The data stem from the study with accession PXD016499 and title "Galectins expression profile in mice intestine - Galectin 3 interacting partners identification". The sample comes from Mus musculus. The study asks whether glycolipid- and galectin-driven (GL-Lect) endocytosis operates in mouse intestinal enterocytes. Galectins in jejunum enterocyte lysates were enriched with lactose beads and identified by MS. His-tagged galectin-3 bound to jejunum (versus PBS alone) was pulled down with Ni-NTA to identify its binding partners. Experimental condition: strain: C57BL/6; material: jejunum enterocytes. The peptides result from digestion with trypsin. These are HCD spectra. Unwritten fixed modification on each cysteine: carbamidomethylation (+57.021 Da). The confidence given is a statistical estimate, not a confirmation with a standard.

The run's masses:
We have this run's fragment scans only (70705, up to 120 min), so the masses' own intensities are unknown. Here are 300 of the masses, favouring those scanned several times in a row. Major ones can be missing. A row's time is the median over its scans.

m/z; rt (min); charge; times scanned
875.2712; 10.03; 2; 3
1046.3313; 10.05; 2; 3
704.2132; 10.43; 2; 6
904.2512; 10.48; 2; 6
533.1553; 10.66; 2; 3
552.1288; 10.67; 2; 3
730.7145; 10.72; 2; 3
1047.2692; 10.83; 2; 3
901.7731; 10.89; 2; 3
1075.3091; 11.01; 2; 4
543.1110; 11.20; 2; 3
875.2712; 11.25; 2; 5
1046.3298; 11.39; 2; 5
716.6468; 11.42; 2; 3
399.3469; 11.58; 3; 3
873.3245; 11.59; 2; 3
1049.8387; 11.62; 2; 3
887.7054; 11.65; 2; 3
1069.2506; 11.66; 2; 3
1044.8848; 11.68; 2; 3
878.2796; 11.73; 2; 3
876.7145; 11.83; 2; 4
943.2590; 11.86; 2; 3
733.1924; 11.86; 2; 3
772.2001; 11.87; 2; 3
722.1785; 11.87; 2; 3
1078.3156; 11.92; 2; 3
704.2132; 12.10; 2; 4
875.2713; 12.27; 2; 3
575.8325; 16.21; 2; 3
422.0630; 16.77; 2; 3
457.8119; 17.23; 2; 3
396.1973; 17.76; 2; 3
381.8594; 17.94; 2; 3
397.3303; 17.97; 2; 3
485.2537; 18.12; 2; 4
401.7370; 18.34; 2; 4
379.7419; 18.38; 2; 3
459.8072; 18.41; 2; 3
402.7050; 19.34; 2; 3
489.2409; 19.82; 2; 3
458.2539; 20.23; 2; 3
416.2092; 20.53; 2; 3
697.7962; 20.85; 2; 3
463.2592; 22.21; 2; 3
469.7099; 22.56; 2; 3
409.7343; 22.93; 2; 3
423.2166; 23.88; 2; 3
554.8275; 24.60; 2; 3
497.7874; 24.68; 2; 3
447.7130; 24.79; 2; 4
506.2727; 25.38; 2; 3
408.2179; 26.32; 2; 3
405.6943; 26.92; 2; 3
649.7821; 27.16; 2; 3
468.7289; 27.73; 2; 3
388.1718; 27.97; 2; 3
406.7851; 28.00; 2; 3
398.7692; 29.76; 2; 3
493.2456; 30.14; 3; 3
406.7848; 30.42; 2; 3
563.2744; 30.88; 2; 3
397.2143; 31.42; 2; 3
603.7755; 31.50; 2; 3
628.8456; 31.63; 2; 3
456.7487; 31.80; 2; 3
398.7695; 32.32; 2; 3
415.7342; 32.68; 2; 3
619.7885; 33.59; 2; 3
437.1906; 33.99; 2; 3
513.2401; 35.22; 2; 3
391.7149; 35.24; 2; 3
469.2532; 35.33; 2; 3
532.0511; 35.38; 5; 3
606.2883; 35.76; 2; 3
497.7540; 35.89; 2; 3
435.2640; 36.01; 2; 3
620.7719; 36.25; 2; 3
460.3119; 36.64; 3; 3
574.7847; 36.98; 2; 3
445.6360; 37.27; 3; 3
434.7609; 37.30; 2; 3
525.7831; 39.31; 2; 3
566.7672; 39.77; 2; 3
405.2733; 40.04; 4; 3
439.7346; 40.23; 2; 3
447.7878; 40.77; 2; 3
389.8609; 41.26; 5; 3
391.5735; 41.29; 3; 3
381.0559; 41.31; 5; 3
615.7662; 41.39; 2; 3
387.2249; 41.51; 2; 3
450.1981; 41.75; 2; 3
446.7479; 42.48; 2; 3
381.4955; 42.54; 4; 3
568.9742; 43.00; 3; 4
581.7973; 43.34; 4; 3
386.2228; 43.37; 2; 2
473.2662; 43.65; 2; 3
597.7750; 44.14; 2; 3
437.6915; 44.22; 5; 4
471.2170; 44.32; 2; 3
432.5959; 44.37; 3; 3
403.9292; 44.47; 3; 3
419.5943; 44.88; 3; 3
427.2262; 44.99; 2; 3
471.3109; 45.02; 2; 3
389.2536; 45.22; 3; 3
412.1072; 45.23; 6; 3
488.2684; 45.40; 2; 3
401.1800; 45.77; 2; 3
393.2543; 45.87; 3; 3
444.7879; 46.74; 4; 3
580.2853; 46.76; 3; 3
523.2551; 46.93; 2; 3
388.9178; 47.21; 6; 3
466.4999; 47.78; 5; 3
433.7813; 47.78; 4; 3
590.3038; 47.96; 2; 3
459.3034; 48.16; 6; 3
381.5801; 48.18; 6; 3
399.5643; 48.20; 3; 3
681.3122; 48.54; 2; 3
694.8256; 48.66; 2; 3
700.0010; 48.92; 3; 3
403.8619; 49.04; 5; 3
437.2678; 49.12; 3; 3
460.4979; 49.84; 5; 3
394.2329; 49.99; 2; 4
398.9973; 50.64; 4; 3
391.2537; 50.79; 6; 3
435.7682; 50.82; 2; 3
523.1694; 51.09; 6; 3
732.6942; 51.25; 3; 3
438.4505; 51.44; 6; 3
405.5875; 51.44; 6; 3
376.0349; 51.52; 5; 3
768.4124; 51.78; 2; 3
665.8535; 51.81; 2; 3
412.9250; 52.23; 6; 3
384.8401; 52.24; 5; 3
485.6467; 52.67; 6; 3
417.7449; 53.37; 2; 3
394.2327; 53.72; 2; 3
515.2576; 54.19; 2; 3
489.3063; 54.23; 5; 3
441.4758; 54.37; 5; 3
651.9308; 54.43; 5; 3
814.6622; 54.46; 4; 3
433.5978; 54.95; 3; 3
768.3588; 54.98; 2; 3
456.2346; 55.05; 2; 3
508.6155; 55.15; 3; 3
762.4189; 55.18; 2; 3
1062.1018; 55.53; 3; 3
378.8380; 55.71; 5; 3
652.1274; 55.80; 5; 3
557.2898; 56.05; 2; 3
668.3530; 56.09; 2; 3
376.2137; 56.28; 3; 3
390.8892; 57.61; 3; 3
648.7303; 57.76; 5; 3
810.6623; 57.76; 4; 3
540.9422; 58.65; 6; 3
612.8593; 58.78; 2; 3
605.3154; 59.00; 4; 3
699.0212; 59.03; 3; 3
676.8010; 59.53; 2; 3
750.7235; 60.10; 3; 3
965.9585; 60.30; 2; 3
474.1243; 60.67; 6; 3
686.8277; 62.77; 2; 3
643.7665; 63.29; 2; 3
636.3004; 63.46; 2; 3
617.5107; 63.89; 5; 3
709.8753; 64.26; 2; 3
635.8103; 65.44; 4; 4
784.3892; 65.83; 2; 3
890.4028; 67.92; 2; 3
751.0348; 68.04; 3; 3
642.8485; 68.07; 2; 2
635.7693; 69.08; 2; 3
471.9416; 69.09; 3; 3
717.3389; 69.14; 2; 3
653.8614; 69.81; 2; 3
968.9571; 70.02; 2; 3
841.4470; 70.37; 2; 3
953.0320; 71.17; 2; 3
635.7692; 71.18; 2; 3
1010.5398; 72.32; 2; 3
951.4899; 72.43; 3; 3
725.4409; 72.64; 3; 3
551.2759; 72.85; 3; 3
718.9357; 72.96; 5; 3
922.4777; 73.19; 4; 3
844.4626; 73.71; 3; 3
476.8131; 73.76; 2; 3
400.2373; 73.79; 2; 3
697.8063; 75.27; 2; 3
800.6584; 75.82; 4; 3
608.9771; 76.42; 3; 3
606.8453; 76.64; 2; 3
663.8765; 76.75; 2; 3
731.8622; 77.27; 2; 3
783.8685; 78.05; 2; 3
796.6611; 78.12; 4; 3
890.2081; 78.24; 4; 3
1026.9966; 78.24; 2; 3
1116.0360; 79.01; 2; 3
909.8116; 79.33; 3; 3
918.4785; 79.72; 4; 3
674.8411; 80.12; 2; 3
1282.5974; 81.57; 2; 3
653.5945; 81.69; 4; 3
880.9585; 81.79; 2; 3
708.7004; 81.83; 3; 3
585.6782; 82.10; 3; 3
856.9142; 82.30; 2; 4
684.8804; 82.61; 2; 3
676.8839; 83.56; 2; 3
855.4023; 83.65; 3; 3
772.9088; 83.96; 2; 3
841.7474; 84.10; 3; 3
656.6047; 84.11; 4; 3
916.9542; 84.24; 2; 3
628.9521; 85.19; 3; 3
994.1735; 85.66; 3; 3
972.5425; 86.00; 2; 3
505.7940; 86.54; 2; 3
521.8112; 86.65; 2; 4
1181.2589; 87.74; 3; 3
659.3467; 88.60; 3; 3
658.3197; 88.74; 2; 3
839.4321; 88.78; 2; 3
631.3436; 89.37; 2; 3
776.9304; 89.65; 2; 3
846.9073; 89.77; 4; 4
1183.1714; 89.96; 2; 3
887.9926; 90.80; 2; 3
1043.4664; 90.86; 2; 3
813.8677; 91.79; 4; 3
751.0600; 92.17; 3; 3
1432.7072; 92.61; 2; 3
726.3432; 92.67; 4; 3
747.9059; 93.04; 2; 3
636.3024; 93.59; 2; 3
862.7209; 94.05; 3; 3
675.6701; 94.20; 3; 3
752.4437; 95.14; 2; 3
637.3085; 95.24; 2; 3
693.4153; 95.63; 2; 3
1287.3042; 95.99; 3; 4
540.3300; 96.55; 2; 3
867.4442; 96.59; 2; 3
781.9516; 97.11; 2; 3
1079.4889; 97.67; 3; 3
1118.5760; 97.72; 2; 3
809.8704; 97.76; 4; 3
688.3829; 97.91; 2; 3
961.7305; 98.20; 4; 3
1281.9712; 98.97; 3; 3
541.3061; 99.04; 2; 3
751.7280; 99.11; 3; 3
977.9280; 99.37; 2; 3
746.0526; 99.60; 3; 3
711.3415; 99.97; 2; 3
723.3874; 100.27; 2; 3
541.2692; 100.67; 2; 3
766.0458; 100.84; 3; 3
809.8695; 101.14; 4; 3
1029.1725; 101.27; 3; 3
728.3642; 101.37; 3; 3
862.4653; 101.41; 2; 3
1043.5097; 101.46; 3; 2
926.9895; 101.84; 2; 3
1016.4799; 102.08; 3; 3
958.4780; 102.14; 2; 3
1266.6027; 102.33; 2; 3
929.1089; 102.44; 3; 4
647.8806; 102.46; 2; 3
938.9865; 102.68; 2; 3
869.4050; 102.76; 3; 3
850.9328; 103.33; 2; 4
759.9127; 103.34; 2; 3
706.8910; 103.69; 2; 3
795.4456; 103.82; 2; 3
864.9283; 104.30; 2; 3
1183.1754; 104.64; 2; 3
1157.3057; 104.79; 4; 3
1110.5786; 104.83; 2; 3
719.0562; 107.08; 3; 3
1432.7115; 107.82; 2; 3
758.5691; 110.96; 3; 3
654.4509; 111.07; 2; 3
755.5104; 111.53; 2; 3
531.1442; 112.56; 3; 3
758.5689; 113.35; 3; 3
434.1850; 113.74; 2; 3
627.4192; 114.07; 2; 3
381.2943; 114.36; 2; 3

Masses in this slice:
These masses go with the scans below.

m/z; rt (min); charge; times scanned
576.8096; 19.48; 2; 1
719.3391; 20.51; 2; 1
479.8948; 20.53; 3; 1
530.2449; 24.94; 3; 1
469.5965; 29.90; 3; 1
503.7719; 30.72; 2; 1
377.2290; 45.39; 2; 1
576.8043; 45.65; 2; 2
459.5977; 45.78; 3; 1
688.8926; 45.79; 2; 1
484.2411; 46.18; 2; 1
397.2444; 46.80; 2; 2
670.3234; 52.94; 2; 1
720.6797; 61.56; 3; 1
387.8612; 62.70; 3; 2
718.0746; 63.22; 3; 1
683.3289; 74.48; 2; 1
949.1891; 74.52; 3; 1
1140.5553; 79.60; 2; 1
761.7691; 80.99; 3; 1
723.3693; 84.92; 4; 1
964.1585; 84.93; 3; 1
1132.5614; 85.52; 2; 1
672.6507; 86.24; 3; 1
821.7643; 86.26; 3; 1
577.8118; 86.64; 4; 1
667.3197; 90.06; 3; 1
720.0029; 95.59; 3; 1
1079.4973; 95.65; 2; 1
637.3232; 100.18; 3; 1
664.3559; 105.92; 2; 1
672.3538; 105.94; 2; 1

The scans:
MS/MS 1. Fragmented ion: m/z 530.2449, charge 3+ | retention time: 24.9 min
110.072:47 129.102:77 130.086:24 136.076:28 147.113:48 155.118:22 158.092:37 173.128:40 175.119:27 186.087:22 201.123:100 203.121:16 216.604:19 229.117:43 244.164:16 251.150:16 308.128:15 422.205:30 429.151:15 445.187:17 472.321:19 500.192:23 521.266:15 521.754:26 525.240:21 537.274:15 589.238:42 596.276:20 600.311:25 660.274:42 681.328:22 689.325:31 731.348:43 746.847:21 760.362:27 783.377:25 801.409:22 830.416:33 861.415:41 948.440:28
Top candidate: NAIHTYTQAGSHM(ox)AA
Estimated confidence: 80%
Runners-up: NAIHTYTQAGSH(ox)MAA (confidence 5%)
The site of the modification is ambiguous.
Matched peaks (best match): 110.072 imm. H | 136.076 imm. Y | 158.092 a2 | 186.087 b2 | 308.128 y3 | 429.151 GSHM(ox) internal | 445.187 y4 | 525.240 y6-CH4SO | 537.274 b5 | 589.238 y6 | 596.276 y7-CH4SO | 660.274 y7 | 783.377 b7-H2O

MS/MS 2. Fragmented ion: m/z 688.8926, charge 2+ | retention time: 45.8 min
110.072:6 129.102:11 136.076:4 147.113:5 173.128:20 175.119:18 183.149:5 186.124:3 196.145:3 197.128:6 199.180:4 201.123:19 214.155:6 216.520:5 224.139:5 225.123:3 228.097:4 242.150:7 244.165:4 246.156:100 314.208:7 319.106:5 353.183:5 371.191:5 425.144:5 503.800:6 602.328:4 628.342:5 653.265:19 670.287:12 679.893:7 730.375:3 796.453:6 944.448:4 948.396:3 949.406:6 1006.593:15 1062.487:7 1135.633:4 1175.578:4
Top candidate: QLEPIYTSLGKK
Estimated confidence: 90%
Matched peaks: 129.102 y1-H2O | 136.076 imm. Y | 147.113 y1 | 214.155 a2 | 224.139 b2-H2O | 225.123 b2-NH3 | 242.150 b2 | 353.183 b3-H2O | 371.191 b3 | 503.800 y9++ | 679.893 precursor-H2O++ | 796.453 y7 | 1006.593 y9 | 1135.633 y10

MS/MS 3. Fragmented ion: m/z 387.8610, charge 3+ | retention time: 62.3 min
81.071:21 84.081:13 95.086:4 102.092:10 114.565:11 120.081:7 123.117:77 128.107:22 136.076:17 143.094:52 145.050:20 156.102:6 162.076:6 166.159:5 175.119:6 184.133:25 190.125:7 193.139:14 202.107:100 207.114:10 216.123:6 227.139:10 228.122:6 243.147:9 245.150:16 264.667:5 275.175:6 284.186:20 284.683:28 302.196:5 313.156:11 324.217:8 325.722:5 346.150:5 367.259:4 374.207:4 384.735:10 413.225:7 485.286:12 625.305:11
Top candidate: unassigned

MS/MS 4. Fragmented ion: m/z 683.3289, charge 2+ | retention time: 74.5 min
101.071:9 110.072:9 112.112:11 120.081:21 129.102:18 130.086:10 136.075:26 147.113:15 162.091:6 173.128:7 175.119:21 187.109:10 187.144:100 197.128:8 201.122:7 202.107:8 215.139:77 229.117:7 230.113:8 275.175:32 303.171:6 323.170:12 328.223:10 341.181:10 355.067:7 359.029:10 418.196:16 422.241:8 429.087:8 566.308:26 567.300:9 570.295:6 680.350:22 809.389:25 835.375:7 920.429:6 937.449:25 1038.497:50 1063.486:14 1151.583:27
Top candidate: (+26)-YLDLHDCYLK
Estimated confidence: 35%
Matched peaks: 110.072 imm. H | 129.102 y1-H2O | 130.086 y1-NH3 | 136.075 imm. Y | 147.113 y1 | 162.091 a1 | 275.175 a2 | 303.171 b2 | 418.196 b3 | 835.375 y6 | 1063.486 y8

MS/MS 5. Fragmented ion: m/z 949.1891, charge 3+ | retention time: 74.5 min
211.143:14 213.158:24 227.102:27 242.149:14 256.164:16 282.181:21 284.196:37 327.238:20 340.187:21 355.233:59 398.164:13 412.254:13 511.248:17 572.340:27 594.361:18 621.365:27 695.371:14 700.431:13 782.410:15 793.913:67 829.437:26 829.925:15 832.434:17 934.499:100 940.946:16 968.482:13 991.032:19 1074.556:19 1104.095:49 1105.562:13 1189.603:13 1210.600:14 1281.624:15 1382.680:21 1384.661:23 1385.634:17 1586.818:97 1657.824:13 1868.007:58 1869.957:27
Top candidate: LVAAIGNPEIPLAPGSGTINMEKPQSIK
Estimated confidence: 90%
Matched peaks: 211.143 IP internal | 213.158 b2 | 227.102 PE internal | 242.149 VAA internal | 256.164 AAI internal | 282.181 PLA internal | 284.196 b3 | 327.238 a4 | 340.187 PEI internal | 355.233 b4 | 398.164 GNPE internal | 572.340 y5 | 621.365 b7-H2O | 700.431 y6 | 793.913 y15++ | 829.437 y16++ | 934.499 y18++ | 991.032 y19++ | 1074.556 y9 | 1104.095 y21++ | 1189.603 y23++ | 1586.818 y15 | 1868.007 y18

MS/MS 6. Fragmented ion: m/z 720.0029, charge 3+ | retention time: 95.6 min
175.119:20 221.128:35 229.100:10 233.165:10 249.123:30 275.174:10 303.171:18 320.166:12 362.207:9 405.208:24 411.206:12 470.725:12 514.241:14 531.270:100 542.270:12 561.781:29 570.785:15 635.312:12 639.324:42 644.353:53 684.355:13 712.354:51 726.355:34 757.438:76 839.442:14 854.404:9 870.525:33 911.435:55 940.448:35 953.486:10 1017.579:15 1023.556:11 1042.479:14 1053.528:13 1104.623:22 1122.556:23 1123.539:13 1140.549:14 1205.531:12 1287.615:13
Top candidate: TFIFSDLEYMGQSPGFYR
Estimated confidence: 99%
Matched peaks: 175.119 y1 | 221.128 a2 | 249.123 b2 | 320.166 y5++ | 362.207 b3 | 542.270 y4 | 639.324 y5 | 726.355 y6 | 854.404 y7 | 911.435 y8 | 1042.479 y9 | 1205.531 y10
Probable co-eluting peptide: RPACGGLPMISFLILPMQR, 3+, precursor 719.72. Ions: 531.270 y4 | 644.353 y5 | 712.354 b7 | 757.438 y6 | 870.525 y7 | 940.448 b9 | 1053.528 b10 | 1104.623 y9

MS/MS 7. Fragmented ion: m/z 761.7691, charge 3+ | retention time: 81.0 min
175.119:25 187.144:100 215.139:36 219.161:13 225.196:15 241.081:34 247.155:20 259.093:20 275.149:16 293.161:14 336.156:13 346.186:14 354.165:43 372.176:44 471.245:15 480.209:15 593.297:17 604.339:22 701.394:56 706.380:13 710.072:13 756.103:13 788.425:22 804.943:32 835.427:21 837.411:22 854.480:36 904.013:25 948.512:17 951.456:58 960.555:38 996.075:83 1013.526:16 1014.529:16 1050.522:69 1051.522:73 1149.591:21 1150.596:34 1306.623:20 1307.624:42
Top candidate: unassigned

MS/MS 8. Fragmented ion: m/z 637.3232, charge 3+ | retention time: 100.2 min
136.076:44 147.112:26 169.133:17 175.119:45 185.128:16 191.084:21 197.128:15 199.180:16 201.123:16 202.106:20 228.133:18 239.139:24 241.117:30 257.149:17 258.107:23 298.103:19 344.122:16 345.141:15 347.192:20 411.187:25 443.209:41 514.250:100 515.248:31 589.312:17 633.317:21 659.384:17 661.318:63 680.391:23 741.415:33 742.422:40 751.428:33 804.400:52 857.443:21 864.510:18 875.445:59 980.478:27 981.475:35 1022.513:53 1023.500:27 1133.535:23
Top candidate: (ac)-ITGEAFVQFASQELAEK
Estimated confidence: 90%
Matched peaks: 147.112 y1 | 185.128 LA internal | 228.133 VQ internal | 239.139 b2-H2O | 257.149 b2 | 258.107 QE internal | 345.141 SQE internal | 347.192 y3 | 443.209 b4 | 514.250 b5 | 589.312 y5 | 661.318 b6 | 804.400 y7 | 875.445 y8 | 1022.513 y9 | 1133.535 y10-NH3

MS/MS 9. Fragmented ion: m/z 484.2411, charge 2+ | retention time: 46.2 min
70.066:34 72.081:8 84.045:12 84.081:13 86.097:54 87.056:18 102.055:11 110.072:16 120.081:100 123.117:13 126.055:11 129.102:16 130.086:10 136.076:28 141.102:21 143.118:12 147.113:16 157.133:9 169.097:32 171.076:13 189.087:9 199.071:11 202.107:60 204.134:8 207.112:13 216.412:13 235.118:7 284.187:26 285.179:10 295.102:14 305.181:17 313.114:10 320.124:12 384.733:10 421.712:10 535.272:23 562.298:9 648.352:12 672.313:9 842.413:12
Top candidate: DGFLTETGK
Estimated confidence: 99%
Matched peaks: 84.045 imm. E-H2O | 84.081 imm. K-NH3 | 86.097 imm. L/I | 102.055 imm. E | 120.081 imm. F | 129.102 y1-H2O | 130.086 y1-NH3 | 147.113 y1 | 204.134 y2 | 305.181 y3 | 320.124 b3 | 535.272 y5 | 648.352 y6

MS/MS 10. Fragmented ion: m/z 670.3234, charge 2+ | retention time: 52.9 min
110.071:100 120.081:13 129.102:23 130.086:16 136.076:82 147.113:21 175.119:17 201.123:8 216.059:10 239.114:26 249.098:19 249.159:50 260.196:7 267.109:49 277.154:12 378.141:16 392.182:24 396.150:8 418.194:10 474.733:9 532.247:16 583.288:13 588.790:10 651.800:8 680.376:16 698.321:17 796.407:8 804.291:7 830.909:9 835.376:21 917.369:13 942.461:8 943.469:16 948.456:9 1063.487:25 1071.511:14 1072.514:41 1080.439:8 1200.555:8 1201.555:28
Top candidate: YLDLHDCYLK
Estimated confidence: 99%
Matched peaks: 110.071 imm. H | 129.102 y1-H2O | 130.086 y1-NH3 | 136.076 imm. Y | 147.113 y1 | 249.159 a2 | 260.196 y2 | 277.154 b2 | 392.182 b3 | 418.194 y6++ | 474.733 y7++ | 532.247 y8++ | 583.288 y4 | 588.790 y9++ | 698.321 y5 | 835.376 y6 | 917.369 b7 | 948.456 y7 | 1063.487 y8 | 1080.439 b8
Probable co-eluting peptide: HEEFDFISGTR, 2+, precursor 669.31. Ions: 175.119 y1 | 267.109 b2 | 396.150 b3 | 680.376 y6 | 942.461 y8 | 1071.511 y9 | 1200.555 y10

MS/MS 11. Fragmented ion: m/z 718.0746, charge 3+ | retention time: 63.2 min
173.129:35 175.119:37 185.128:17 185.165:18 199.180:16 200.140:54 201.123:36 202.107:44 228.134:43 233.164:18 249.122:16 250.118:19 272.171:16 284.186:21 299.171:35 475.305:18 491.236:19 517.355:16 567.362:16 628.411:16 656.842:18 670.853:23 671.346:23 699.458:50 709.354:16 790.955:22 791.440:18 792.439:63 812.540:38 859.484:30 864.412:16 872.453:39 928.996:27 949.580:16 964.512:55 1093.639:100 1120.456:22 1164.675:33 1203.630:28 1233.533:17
Top candidate: ALLHHFGQEGLHLALLVQR
Estimated confidence: 90%
Matched peaks: 175.119 y1 | 185.128 b2 | 475.305 y8++ | 628.411 y5 | 670.853 b12++ | 699.458 y6 | 790.955 y14++ | 812.540 y7 | 859.484 y15++ | 949.580 y8 | 1203.630 b11

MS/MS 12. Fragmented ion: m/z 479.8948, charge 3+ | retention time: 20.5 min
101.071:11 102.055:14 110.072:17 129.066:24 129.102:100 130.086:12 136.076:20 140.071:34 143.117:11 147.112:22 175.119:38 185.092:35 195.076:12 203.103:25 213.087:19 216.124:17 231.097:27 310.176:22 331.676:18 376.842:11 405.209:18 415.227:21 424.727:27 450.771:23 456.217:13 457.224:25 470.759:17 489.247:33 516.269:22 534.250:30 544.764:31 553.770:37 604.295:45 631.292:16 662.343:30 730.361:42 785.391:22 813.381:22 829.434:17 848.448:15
Top candidate: ETTEESVKETER
Estimated confidence: 99%
Matched peaks: 102.055 a1 | 175.119 y1 | 203.103 a2 | 213.087 b2-H2O | 231.097 b2 | 331.676 y5++ | 405.209 y3 | 424.727 y7++ | 489.247 y8++ | 534.250 y4 | 544.764 y9-H2O++ | 553.770 y9++ | 604.295 y10++ | 662.343 y5 | 848.448 y7

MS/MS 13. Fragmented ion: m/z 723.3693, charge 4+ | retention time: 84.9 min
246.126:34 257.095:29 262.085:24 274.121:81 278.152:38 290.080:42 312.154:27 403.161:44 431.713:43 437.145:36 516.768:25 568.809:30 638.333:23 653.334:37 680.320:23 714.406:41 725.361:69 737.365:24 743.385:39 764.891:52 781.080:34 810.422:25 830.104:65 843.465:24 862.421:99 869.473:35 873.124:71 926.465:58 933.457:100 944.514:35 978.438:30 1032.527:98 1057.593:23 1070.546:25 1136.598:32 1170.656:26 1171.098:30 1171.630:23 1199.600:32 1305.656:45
Top candidate: ICEFLGRPLGEEALSSVVAHSAFAAMK
Estimated confidence: 90%
Matched peaks: 246.126 a2 | 262.085 CE-CO internal | 274.121 b2 | 278.152 y2 | 290.080 CE internal | 403.161 b3 | 431.713 y8++ | 437.145 CEF internal | 516.768 y10++ | 638.333 y6 | 653.334 y13++ | 725.361 y7 | 743.385 y22+++ | 781.080 y23+++ | 830.104 y24+++ | 862.421 y8 | 873.124 y25+++ | 926.465 y26+++ | 933.457 y9 | 1032.527 y10 | 1305.656 y13

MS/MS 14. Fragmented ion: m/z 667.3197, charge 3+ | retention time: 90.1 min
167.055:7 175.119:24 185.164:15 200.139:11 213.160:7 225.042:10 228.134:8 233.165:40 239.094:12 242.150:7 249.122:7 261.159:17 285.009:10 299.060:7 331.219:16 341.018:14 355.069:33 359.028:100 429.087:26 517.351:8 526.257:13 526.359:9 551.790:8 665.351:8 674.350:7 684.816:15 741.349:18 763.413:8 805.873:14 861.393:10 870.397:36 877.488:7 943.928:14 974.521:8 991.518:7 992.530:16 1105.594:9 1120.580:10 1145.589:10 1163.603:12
Top candidate: LFEELAMDVYDEVDRR
Estimated confidence: 99%
Matched peaks: 175.119 y1 | 233.165 a2 | 261.159 b2 | 331.219 y2 | 526.257 y8++ | 674.350 y5 | 684.816 y11++ | 741.349 y12++ | 805.873 y13++ | 861.393 y14-H2O++ | 870.397 y14++ | 943.928 y15++

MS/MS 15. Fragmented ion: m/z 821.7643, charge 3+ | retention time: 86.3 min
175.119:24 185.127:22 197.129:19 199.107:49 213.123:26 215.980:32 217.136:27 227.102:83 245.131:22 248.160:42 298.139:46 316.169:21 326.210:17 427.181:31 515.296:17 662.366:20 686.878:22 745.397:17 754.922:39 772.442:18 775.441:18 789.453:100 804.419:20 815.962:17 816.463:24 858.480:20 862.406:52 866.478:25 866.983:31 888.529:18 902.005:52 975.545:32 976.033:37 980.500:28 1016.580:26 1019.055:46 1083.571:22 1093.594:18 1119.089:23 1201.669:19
Top candidate: (+26)-EAAESFATSPLSYRPVAIALDTK
Estimated confidence: 40%
Matched peaks: 199.107 a2 | 227.102 b2 | 248.160 y2 | 298.139 b3 | 427.181 b4 | 772.442 y14++ | 815.962 y15++ | 816.463 y15++ isotope | 866.478 y16++ | 866.983 y16++ isotope | 902.005 y17++ | 975.545 y18++ | 1019.055 y19++ | 1083.571 y20++ | 1119.089 y21++

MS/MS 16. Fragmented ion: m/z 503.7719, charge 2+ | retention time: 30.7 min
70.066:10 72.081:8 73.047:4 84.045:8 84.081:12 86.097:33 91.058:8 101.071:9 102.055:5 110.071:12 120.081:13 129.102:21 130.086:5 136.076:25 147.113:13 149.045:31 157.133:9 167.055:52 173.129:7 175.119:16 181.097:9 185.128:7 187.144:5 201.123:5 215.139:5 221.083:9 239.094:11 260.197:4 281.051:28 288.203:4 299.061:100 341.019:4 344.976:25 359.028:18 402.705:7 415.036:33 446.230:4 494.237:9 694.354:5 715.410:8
Top candidate: LAQTVMTSR
Estimated confidence: 99%
Matched peaks: 72.081 imm. V | 84.045 imm. Q-NH3 | 86.097 imm. L/I | 101.071 imm. Q | 157.133 a2 | 175.119 y1 | 185.128 b2 | 402.705 y7-H2O++ | 494.237 y4 | 694.354 y6

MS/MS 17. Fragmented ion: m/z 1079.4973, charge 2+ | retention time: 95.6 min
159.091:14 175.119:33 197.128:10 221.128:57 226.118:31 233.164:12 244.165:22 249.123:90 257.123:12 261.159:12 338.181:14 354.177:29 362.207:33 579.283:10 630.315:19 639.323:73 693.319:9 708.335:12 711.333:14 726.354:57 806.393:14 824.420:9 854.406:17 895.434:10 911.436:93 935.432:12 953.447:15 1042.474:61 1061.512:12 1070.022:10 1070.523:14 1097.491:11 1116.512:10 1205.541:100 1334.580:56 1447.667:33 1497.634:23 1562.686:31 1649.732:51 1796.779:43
Same neutral mass as scan 6, in a different charge state and at about the same time. Recurring here: that scan's b3, y1, y5, y6, y7, y8, y9 and y10.
Top candidate: TFIFSDLEYMGQSPGFYR
Estimated confidence: 99%
Matched peaks: 175.119 y1 | 221.128 a2 | 233.164 FI-CO internal | 249.123 b2 | 261.159 FI internal | 338.181 y2 | 362.207 b3 | 639.323 y5 | 693.319 b6-H2O | 711.333 b6 | 726.354 y6 | 824.420 b7 | 854.406 y7 | 911.436 y8 | 1042.474 y9 | 1116.512 b9 | 1205.541 y10 | 1334.580 y11 | 1447.667 y12 | 1562.686 y13 | 1649.732 y14 | 1796.779 y15

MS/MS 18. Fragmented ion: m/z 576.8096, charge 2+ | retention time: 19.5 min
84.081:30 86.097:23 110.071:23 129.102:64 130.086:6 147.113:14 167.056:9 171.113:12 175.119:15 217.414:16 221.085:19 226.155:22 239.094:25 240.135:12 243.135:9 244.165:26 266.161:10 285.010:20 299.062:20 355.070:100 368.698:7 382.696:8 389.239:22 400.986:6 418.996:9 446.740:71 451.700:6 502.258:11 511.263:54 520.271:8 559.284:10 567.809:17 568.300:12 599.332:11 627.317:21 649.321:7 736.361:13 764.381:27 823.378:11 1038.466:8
Top candidate: (ac)-RSQNVHKEL
Estimated confidence: 70%
Matched peaks: 84.081 imm. K-NH3 | 86.097 imm. L/I | 110.071 imm. H | 243.135 y2-H2O | 382.696 b6++ | 389.239 y3 | 446.740 b7++ | 502.258 b8-H2O++ | 511.263 b8++ | 567.809 precursor-H2O++ | 568.300 precursor-NH3++ | 627.317 b5 | 764.381 b6

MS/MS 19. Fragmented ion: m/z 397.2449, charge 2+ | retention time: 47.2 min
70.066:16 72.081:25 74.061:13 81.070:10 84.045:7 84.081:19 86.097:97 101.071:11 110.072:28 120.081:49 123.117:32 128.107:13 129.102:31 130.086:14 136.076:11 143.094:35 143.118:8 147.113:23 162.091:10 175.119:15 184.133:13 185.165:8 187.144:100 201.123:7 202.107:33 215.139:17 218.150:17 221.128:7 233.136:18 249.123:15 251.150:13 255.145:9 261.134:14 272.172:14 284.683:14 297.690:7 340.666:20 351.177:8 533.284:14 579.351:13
Top candidate: TLTFIAK
Estimated confidence: 85%
Matched peaks: 74.061 a1 | 84.081 imm. K-NH3 | 86.097 imm. L/I | 120.081 imm. F | 129.102 y1-H2O | 130.086 y1-NH3 | 147.113 y1 | 187.144 a2 | 201.123 y2-NH3 | 215.139 b2 | 218.150 y2 | 221.128 TF-CO internal | 249.123 TF internal | 579.351 y5

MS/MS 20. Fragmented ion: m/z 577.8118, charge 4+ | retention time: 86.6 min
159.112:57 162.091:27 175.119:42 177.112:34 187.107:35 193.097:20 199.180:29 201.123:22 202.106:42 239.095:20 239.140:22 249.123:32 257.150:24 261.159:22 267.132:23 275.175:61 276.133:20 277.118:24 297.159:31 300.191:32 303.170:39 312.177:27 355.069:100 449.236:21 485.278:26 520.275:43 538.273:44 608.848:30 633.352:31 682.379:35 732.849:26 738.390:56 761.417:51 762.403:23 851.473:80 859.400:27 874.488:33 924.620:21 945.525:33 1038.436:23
Top candidate: SVLIMDGASAFGTIAIQLAHHR
Estimated confidence: 99%
Matched peaks: 159.112 a2 | 175.119 y1 | 187.107 b2 | 276.133 AFG internal | 300.191 b3 | 312.177 y2 | 449.236 y3 | 520.275 y4 | 608.848 y11++ | 633.352 y5 | 682.379 y12++ | 761.417 y6 | 874.488 y7 | 945.525 y8

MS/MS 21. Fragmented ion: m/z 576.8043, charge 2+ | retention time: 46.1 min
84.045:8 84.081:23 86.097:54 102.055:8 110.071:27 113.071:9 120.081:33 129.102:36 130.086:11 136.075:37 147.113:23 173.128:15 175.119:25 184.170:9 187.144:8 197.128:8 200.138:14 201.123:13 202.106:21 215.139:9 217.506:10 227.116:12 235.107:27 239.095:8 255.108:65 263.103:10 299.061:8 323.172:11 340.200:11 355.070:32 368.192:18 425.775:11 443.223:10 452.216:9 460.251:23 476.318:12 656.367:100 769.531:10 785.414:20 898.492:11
Top candidate: (+26)-NNLEPVPSTR
Estimated confidence: 90%
Matched peaks: 84.045 imm. E-H2O | 86.097 imm. L/I | 102.055 imm. E | 113.071 a1 | 175.119 y1 | 197.128 PV internal | 227.116 a2 | 255.108 b2 | 340.200 a3 | 368.192 b3 | 443.223 y4-NH3 | 460.251 y4 | 656.367 y6 | 785.414 y7 | 898.492 y8

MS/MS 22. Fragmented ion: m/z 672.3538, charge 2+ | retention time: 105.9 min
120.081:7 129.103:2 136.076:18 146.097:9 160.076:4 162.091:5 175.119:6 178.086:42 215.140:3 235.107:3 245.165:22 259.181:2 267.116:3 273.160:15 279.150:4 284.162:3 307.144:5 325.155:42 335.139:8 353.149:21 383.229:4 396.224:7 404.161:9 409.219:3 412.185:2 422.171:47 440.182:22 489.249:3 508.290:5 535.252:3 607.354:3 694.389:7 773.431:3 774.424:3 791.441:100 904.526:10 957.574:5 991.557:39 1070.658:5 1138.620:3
Top candidate: (ac)-YFSLPSVVFSR
Estimated confidence: 85%
Matched peaks: 120.081 imm. F | 136.076 imm. Y | 175.119 y1 | 178.086 a1 | 235.107 FS internal | 284.162 PSV internal | 325.155 a2 | 335.139 b2-H2O | 353.149 b2 | 383.229 PSVV internal | 396.224 y7++ | 409.219 y3 | 412.185 a3 | 422.171 b3-H2O | 440.182 b3 | 508.290 y4 | 535.252 b4-H2O | 607.354 y5 | 694.389 y6 | 773.431 y7-H2O | 791.441 y7 | 904.526 y8 | 991.557 y9 | 1138.620 y10

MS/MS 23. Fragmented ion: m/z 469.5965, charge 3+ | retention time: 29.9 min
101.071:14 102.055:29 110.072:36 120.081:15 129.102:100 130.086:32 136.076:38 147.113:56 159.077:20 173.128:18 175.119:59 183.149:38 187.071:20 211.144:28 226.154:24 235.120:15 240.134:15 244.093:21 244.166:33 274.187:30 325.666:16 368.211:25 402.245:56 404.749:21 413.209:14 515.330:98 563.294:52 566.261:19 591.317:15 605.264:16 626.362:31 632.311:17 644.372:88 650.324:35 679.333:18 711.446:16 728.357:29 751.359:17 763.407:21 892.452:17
Top candidate: KPHAESLELQVR
Estimated confidence: 99%
Matched peaks: 101.071 imm. Q | 102.055 imm. E | 110.072 imm. H | 175.119 y1 | 226.154 b2 | 235.120 PH internal | 274.187 y2 | 325.666 b6++ | 402.245 y3 | 515.330 y4 | 563.294 b5 | 591.317 y10++ | 626.362 y5-H2O | 632.311 b6-H2O | 644.372 y5 | 650.324 b6 | 763.407 b7 | 892.452 b8

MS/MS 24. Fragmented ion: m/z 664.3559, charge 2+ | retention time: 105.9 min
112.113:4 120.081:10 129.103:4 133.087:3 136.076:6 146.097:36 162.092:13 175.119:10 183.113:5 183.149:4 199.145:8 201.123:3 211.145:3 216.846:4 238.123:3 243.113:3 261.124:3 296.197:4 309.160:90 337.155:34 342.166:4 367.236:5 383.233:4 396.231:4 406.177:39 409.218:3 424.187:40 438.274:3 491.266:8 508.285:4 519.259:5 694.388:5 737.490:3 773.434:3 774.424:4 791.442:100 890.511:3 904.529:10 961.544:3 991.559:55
Compared with scan 22, the neutral mass is about 16.00 Da lighter. Shared peaks include that scan's y1, y3, y4, y6, y7, y8 and y9. Shifted by that mass: scan 22's b2 to 337.155, b3 to 424.187.
Top candidate: (+26)-YFSLPSVVFSR
Estimated confidence: 90%
Matched peaks: 120.081 imm. F | 136.076 imm. Y | 162.092 a1 | 175.119 y1 | 183.113 SL-H2O internal | 183.149 LP-CO internal | 199.145 VV internal | 201.123 SL internal | 211.145 LP internal | 309.160 a2 | 337.155 b2 | 406.177 b3-H2O | 409.218 y3 | 424.187 b3 | 491.266 y4-NH3 | 508.285 y4 | 519.259 b4-H2O | 694.388 y6 | 773.434 y7-H2O | 774.424 y7-NH3 | 791.442 y7 | 904.529 y8 | 991.559 y9

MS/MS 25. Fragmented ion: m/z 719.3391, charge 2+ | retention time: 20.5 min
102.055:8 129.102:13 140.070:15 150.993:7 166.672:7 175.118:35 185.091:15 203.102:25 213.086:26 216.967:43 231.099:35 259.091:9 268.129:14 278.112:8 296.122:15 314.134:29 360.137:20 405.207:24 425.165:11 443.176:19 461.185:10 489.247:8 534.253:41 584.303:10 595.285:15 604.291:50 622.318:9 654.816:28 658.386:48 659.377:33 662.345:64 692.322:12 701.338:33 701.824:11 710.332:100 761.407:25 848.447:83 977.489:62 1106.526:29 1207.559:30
The same neutral mass as scan 12, in a different charge state and at about the same time. Shared peaks include scan 12's b2, y1, y3, y4, y5, y7, y8++ and y10++.
Top candidate: ETTEESVKETER
Estimated confidence: 99%
Matched peaks: 102.055 a1 | 175.118 y1 | 203.102 a2 | 213.086 b2-H2O | 231.099 b2 | 259.091 EE internal | 314.134 b3-H2O | 360.137 TEE internal | 405.207 y3 | 443.176 b4-H2O | 461.185 b4 | 489.247 y8++ | 534.253 y4 | 595.285 y10-H2O++ | 604.291 y10++ | 654.816 y11++ | 662.345 y5 | 710.332 precursor-H2O++ | 761.407 y6 | 848.447 y7 | 977.489 y8 | 1106.526 y9 | 1207.559 y10

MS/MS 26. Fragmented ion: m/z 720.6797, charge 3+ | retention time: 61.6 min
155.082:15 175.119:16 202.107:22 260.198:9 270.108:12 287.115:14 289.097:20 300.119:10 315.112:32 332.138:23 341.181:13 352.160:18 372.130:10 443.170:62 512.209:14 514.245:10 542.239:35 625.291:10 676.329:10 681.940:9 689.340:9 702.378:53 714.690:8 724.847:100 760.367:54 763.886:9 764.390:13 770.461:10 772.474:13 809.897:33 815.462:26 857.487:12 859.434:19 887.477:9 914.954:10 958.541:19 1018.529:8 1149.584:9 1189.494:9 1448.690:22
Top candidate: (+26)-AGCQVVAPSDMMDGRVEAIK
Estimated confidence: 90%
Matched peaks: 155.082 b2 | 260.198 y2 | 287.115 a3 | 289.097 CQ internal | 300.119 PSD internal | 315.112 b3 | 443.170 b4 | 514.245 a5 | 542.239 b5 | 724.847 y13++ | 760.367 y14++ | 772.474 y7 | 809.897 y15++ | 859.434 y16++ | 914.954 y17-NH3++ | 1018.529 y9 | 1149.584 y10 | 1448.690 y13

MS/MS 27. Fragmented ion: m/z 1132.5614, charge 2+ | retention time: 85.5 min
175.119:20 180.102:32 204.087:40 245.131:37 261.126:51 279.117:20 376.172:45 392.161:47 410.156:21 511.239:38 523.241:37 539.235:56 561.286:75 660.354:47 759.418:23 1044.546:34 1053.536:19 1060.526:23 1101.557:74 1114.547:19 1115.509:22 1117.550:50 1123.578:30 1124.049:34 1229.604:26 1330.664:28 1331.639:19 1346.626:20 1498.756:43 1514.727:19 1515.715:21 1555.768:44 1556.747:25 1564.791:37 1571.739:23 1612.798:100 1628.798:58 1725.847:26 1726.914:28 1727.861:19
Top candidate: IM(ox)MFIGGPATQGPGMVVGDELK
Estimated confidence: 65%
Runners-up: IMM(ox)FIGGPATQGPGMVVGDELK (confidence 30%)
The site of the modification is ambiguous.
Matched peaks (best match): 261.126 b2 | 279.117 MF internal | 392.161 b3 | 511.239 a4 | 539.235 b4 | 561.286 y5 | 660.354 y6 | 759.418 y7 | 1044.546 y10 | 1101.557 y11 | 1124.049 precursor-NH3++ | 1229.604 y12 | 1330.664 y13 | 1498.756 y15 | 1555.768 y16 | 1612.798 y17

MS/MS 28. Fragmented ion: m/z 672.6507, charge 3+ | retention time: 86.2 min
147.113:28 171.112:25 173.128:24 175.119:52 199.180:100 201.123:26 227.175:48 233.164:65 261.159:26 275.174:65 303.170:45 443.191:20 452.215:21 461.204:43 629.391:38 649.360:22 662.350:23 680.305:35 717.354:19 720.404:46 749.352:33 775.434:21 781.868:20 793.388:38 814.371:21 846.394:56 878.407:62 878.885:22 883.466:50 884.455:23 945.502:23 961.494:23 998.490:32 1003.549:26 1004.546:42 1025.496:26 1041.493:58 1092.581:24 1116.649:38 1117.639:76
Relative to scan 14, this peptide measures about 15.99 Da heavier. Shared peaks include that scan's b2 and y1. Shifted by that mass, divided by the ion's charge: scan 14's y12++ to 749.352, y14++ to 878.407.
Top candidate: LFEELAM(ox)DVYDEVDRR
Estimated confidence: 60%
Matched peaks: 175.119 y1 | 233.164 a2 | 261.159 b2 | 717.354 y12-CH4SO++ | 749.352 y12++ | 846.394 y14-CH4SO++ | 878.407 y14++

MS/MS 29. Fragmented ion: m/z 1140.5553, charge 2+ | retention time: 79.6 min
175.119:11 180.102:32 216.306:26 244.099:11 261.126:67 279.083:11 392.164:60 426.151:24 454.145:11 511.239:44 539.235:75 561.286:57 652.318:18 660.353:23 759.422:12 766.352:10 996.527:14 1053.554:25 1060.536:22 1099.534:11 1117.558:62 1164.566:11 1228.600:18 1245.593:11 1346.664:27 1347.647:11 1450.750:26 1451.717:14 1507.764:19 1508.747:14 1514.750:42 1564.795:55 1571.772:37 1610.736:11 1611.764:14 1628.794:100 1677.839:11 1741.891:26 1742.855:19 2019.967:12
Top candidate: IM(ox)MFIGGPATQGPGM(ox)VVGDELK
Estimated confidence: 98%
Matched peaks: 261.126 b2 | 279.083 M(ox)M internal | 392.164 b3 | 426.151 M(ox)MF internal | 511.239 a4 | 539.235 b4 | 561.286 y5 | 652.318 b5 | 660.353 y6 | 759.422 y7 | 766.352 b7 | 1053.554 y11-CH4SO | 1060.536 y10 | 1099.534 y11-H2O | 1117.558 y11 | 1228.600 y12-NH3 | 1245.593 y12 | 1346.664 y13 | 1450.750 y15-CH4SO | 1507.764 y16-CH4SO | 1514.750 y15 | 1564.795 y17-CH4SO | 1571.772 y16 | 1611.764 y17-NH3 | 1628.794 y17 | 1741.891 y18 | 2019.967 y20

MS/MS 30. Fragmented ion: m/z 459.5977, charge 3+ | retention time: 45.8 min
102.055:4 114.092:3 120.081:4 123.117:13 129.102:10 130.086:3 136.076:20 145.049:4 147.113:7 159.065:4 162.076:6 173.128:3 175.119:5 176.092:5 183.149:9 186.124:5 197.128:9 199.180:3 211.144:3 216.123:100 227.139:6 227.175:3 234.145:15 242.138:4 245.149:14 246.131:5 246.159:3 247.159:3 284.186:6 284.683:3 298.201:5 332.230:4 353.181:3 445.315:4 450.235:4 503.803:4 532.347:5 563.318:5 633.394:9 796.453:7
Same neutral mass as scan 2, in a different charge state and at about the same time. Recurring here: that scan's y1, y7 and y9++.
Top candidate: QLEPIYTSLGKK
Estimated confidence: 99%
Matched peaks: 102.055 imm. E | 129.102 y1-H2O | 130.086 y1-NH3 | 136.076 imm. Y | 147.113 y1 | 332.230 y3 | 353.181 b3-H2O | 445.315 y4 | 450.235 b4-H2O | 503.803 y9++ | 532.347 y5 | 563.318 b5-H2O | 633.394 y6 | 796.453 y7

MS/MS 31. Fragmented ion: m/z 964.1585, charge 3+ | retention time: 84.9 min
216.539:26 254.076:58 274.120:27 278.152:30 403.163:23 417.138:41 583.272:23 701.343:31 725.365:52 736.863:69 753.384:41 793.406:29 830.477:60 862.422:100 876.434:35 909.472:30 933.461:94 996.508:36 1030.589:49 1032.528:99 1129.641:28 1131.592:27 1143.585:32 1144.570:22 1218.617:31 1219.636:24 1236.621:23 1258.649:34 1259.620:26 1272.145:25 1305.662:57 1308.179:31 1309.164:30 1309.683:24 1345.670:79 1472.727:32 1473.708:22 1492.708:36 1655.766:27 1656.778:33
The same neutral mass as scan 13, in a different charge state and at about the same time. Recurring here: scan 13's b2, b3, y2, y7, y8, y9, y10 and y13.
Top candidate: ICEFLGRPLGEEALSSVVAHSAFAAMK
Estimated confidence: 99%
Matched peaks: 274.120 b2 | 278.152 y2 | 403.163 b3 | 701.343 b12++ | 725.365 y7 | 736.863 b13++ | 793.406 b14++ | 862.422 y8 | 876.434 b7 | 933.461 y9 | 1032.528 y10 | 1131.592 y11 | 1143.585 b10 | 1218.617 y12 | 1305.662 y13 | 1309.164 y25++ | 1472.727 b13

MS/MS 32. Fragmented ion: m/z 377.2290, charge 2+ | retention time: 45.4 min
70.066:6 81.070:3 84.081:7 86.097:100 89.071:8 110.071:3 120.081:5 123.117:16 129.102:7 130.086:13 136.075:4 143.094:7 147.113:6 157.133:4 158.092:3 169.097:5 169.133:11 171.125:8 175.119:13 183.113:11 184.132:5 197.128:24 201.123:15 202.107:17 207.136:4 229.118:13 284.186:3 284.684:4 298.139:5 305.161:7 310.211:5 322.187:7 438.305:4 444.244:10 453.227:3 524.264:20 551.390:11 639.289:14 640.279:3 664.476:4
Top candidate: (+26)-LGIPAEK
Estimated confidence: 80%
Matched peaks: 70.066 imm. P | 84.081 imm. K-NH3 | 86.097 imm. L/I | 129.102 y1-H2O | 130.086 y1-NH3 | 147.113 y1 | 169.097 PA internal | 169.133 a2 | 197.128 b2 | 298.139 PAE internal | 310.211 b3 | 444.244 y4

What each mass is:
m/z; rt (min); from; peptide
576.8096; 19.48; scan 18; (ac)-RSQNVHKEL (uncertain)
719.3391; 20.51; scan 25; ETTEESVKETER
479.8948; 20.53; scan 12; ETTEESVKETER
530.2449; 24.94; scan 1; NAIHTYTQAGSHM(ox)AA (site uncertain)
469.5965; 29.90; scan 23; KPHAESLELQVR
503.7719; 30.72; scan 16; LAQTVMTSR
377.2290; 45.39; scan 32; (+26)-LGIPAEK (uncertain)
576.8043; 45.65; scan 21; (+26)-NNLEPVPSTR
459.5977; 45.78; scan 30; QLEPIYTSLGKK
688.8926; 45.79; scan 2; QLEPIYTSLGKK
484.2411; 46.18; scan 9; DGFLTETGK
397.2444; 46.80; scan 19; TLTFIAK
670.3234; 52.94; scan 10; YLDLHDCYLK
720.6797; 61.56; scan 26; (+26)-AGCQVVAPSDMMDGRVEAIK
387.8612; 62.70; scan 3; unlabelled
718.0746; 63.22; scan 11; ALLHHFGQEGLHLALLVQR
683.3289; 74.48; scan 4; (+26)-YLDLHDCYLK (only a guess)
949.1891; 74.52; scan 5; LVAAIGNPEIPLAPGSGTINMEKPQSIK
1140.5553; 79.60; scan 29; IM(ox)MFIGGPATQGPGM(ox)VVGDELK
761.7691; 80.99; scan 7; unlabelled
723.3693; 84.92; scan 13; ICEFLGRPLGEEALSSVVAHSAFAAMK
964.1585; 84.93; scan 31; ICEFLGRPLGEEALSSVVAHSAFAAMK
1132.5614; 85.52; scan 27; IM(ox)MFIGGPATQGPGMVVGDELK (site uncertain)
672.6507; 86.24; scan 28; LFEELAM(ox)DVYDEVDRR (uncertain)
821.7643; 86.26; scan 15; (+26)-EAAESFATSPLSYRPVAIALDTK (only a guess)
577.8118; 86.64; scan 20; SVLIMDGASAFGTIAIQLAHHR
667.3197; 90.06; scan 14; LFEELAMDVYDEVDRR
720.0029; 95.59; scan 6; TFIFSDLEYMGQSPGFYR
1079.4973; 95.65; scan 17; TFIFSDLEYMGQSPGFYR
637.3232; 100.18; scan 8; (ac)-ITGEAFVQFASQELAEK
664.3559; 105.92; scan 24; (+26)-YFSLPSVVFSR
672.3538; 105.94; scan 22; (ac)-YFSLPSVVFSR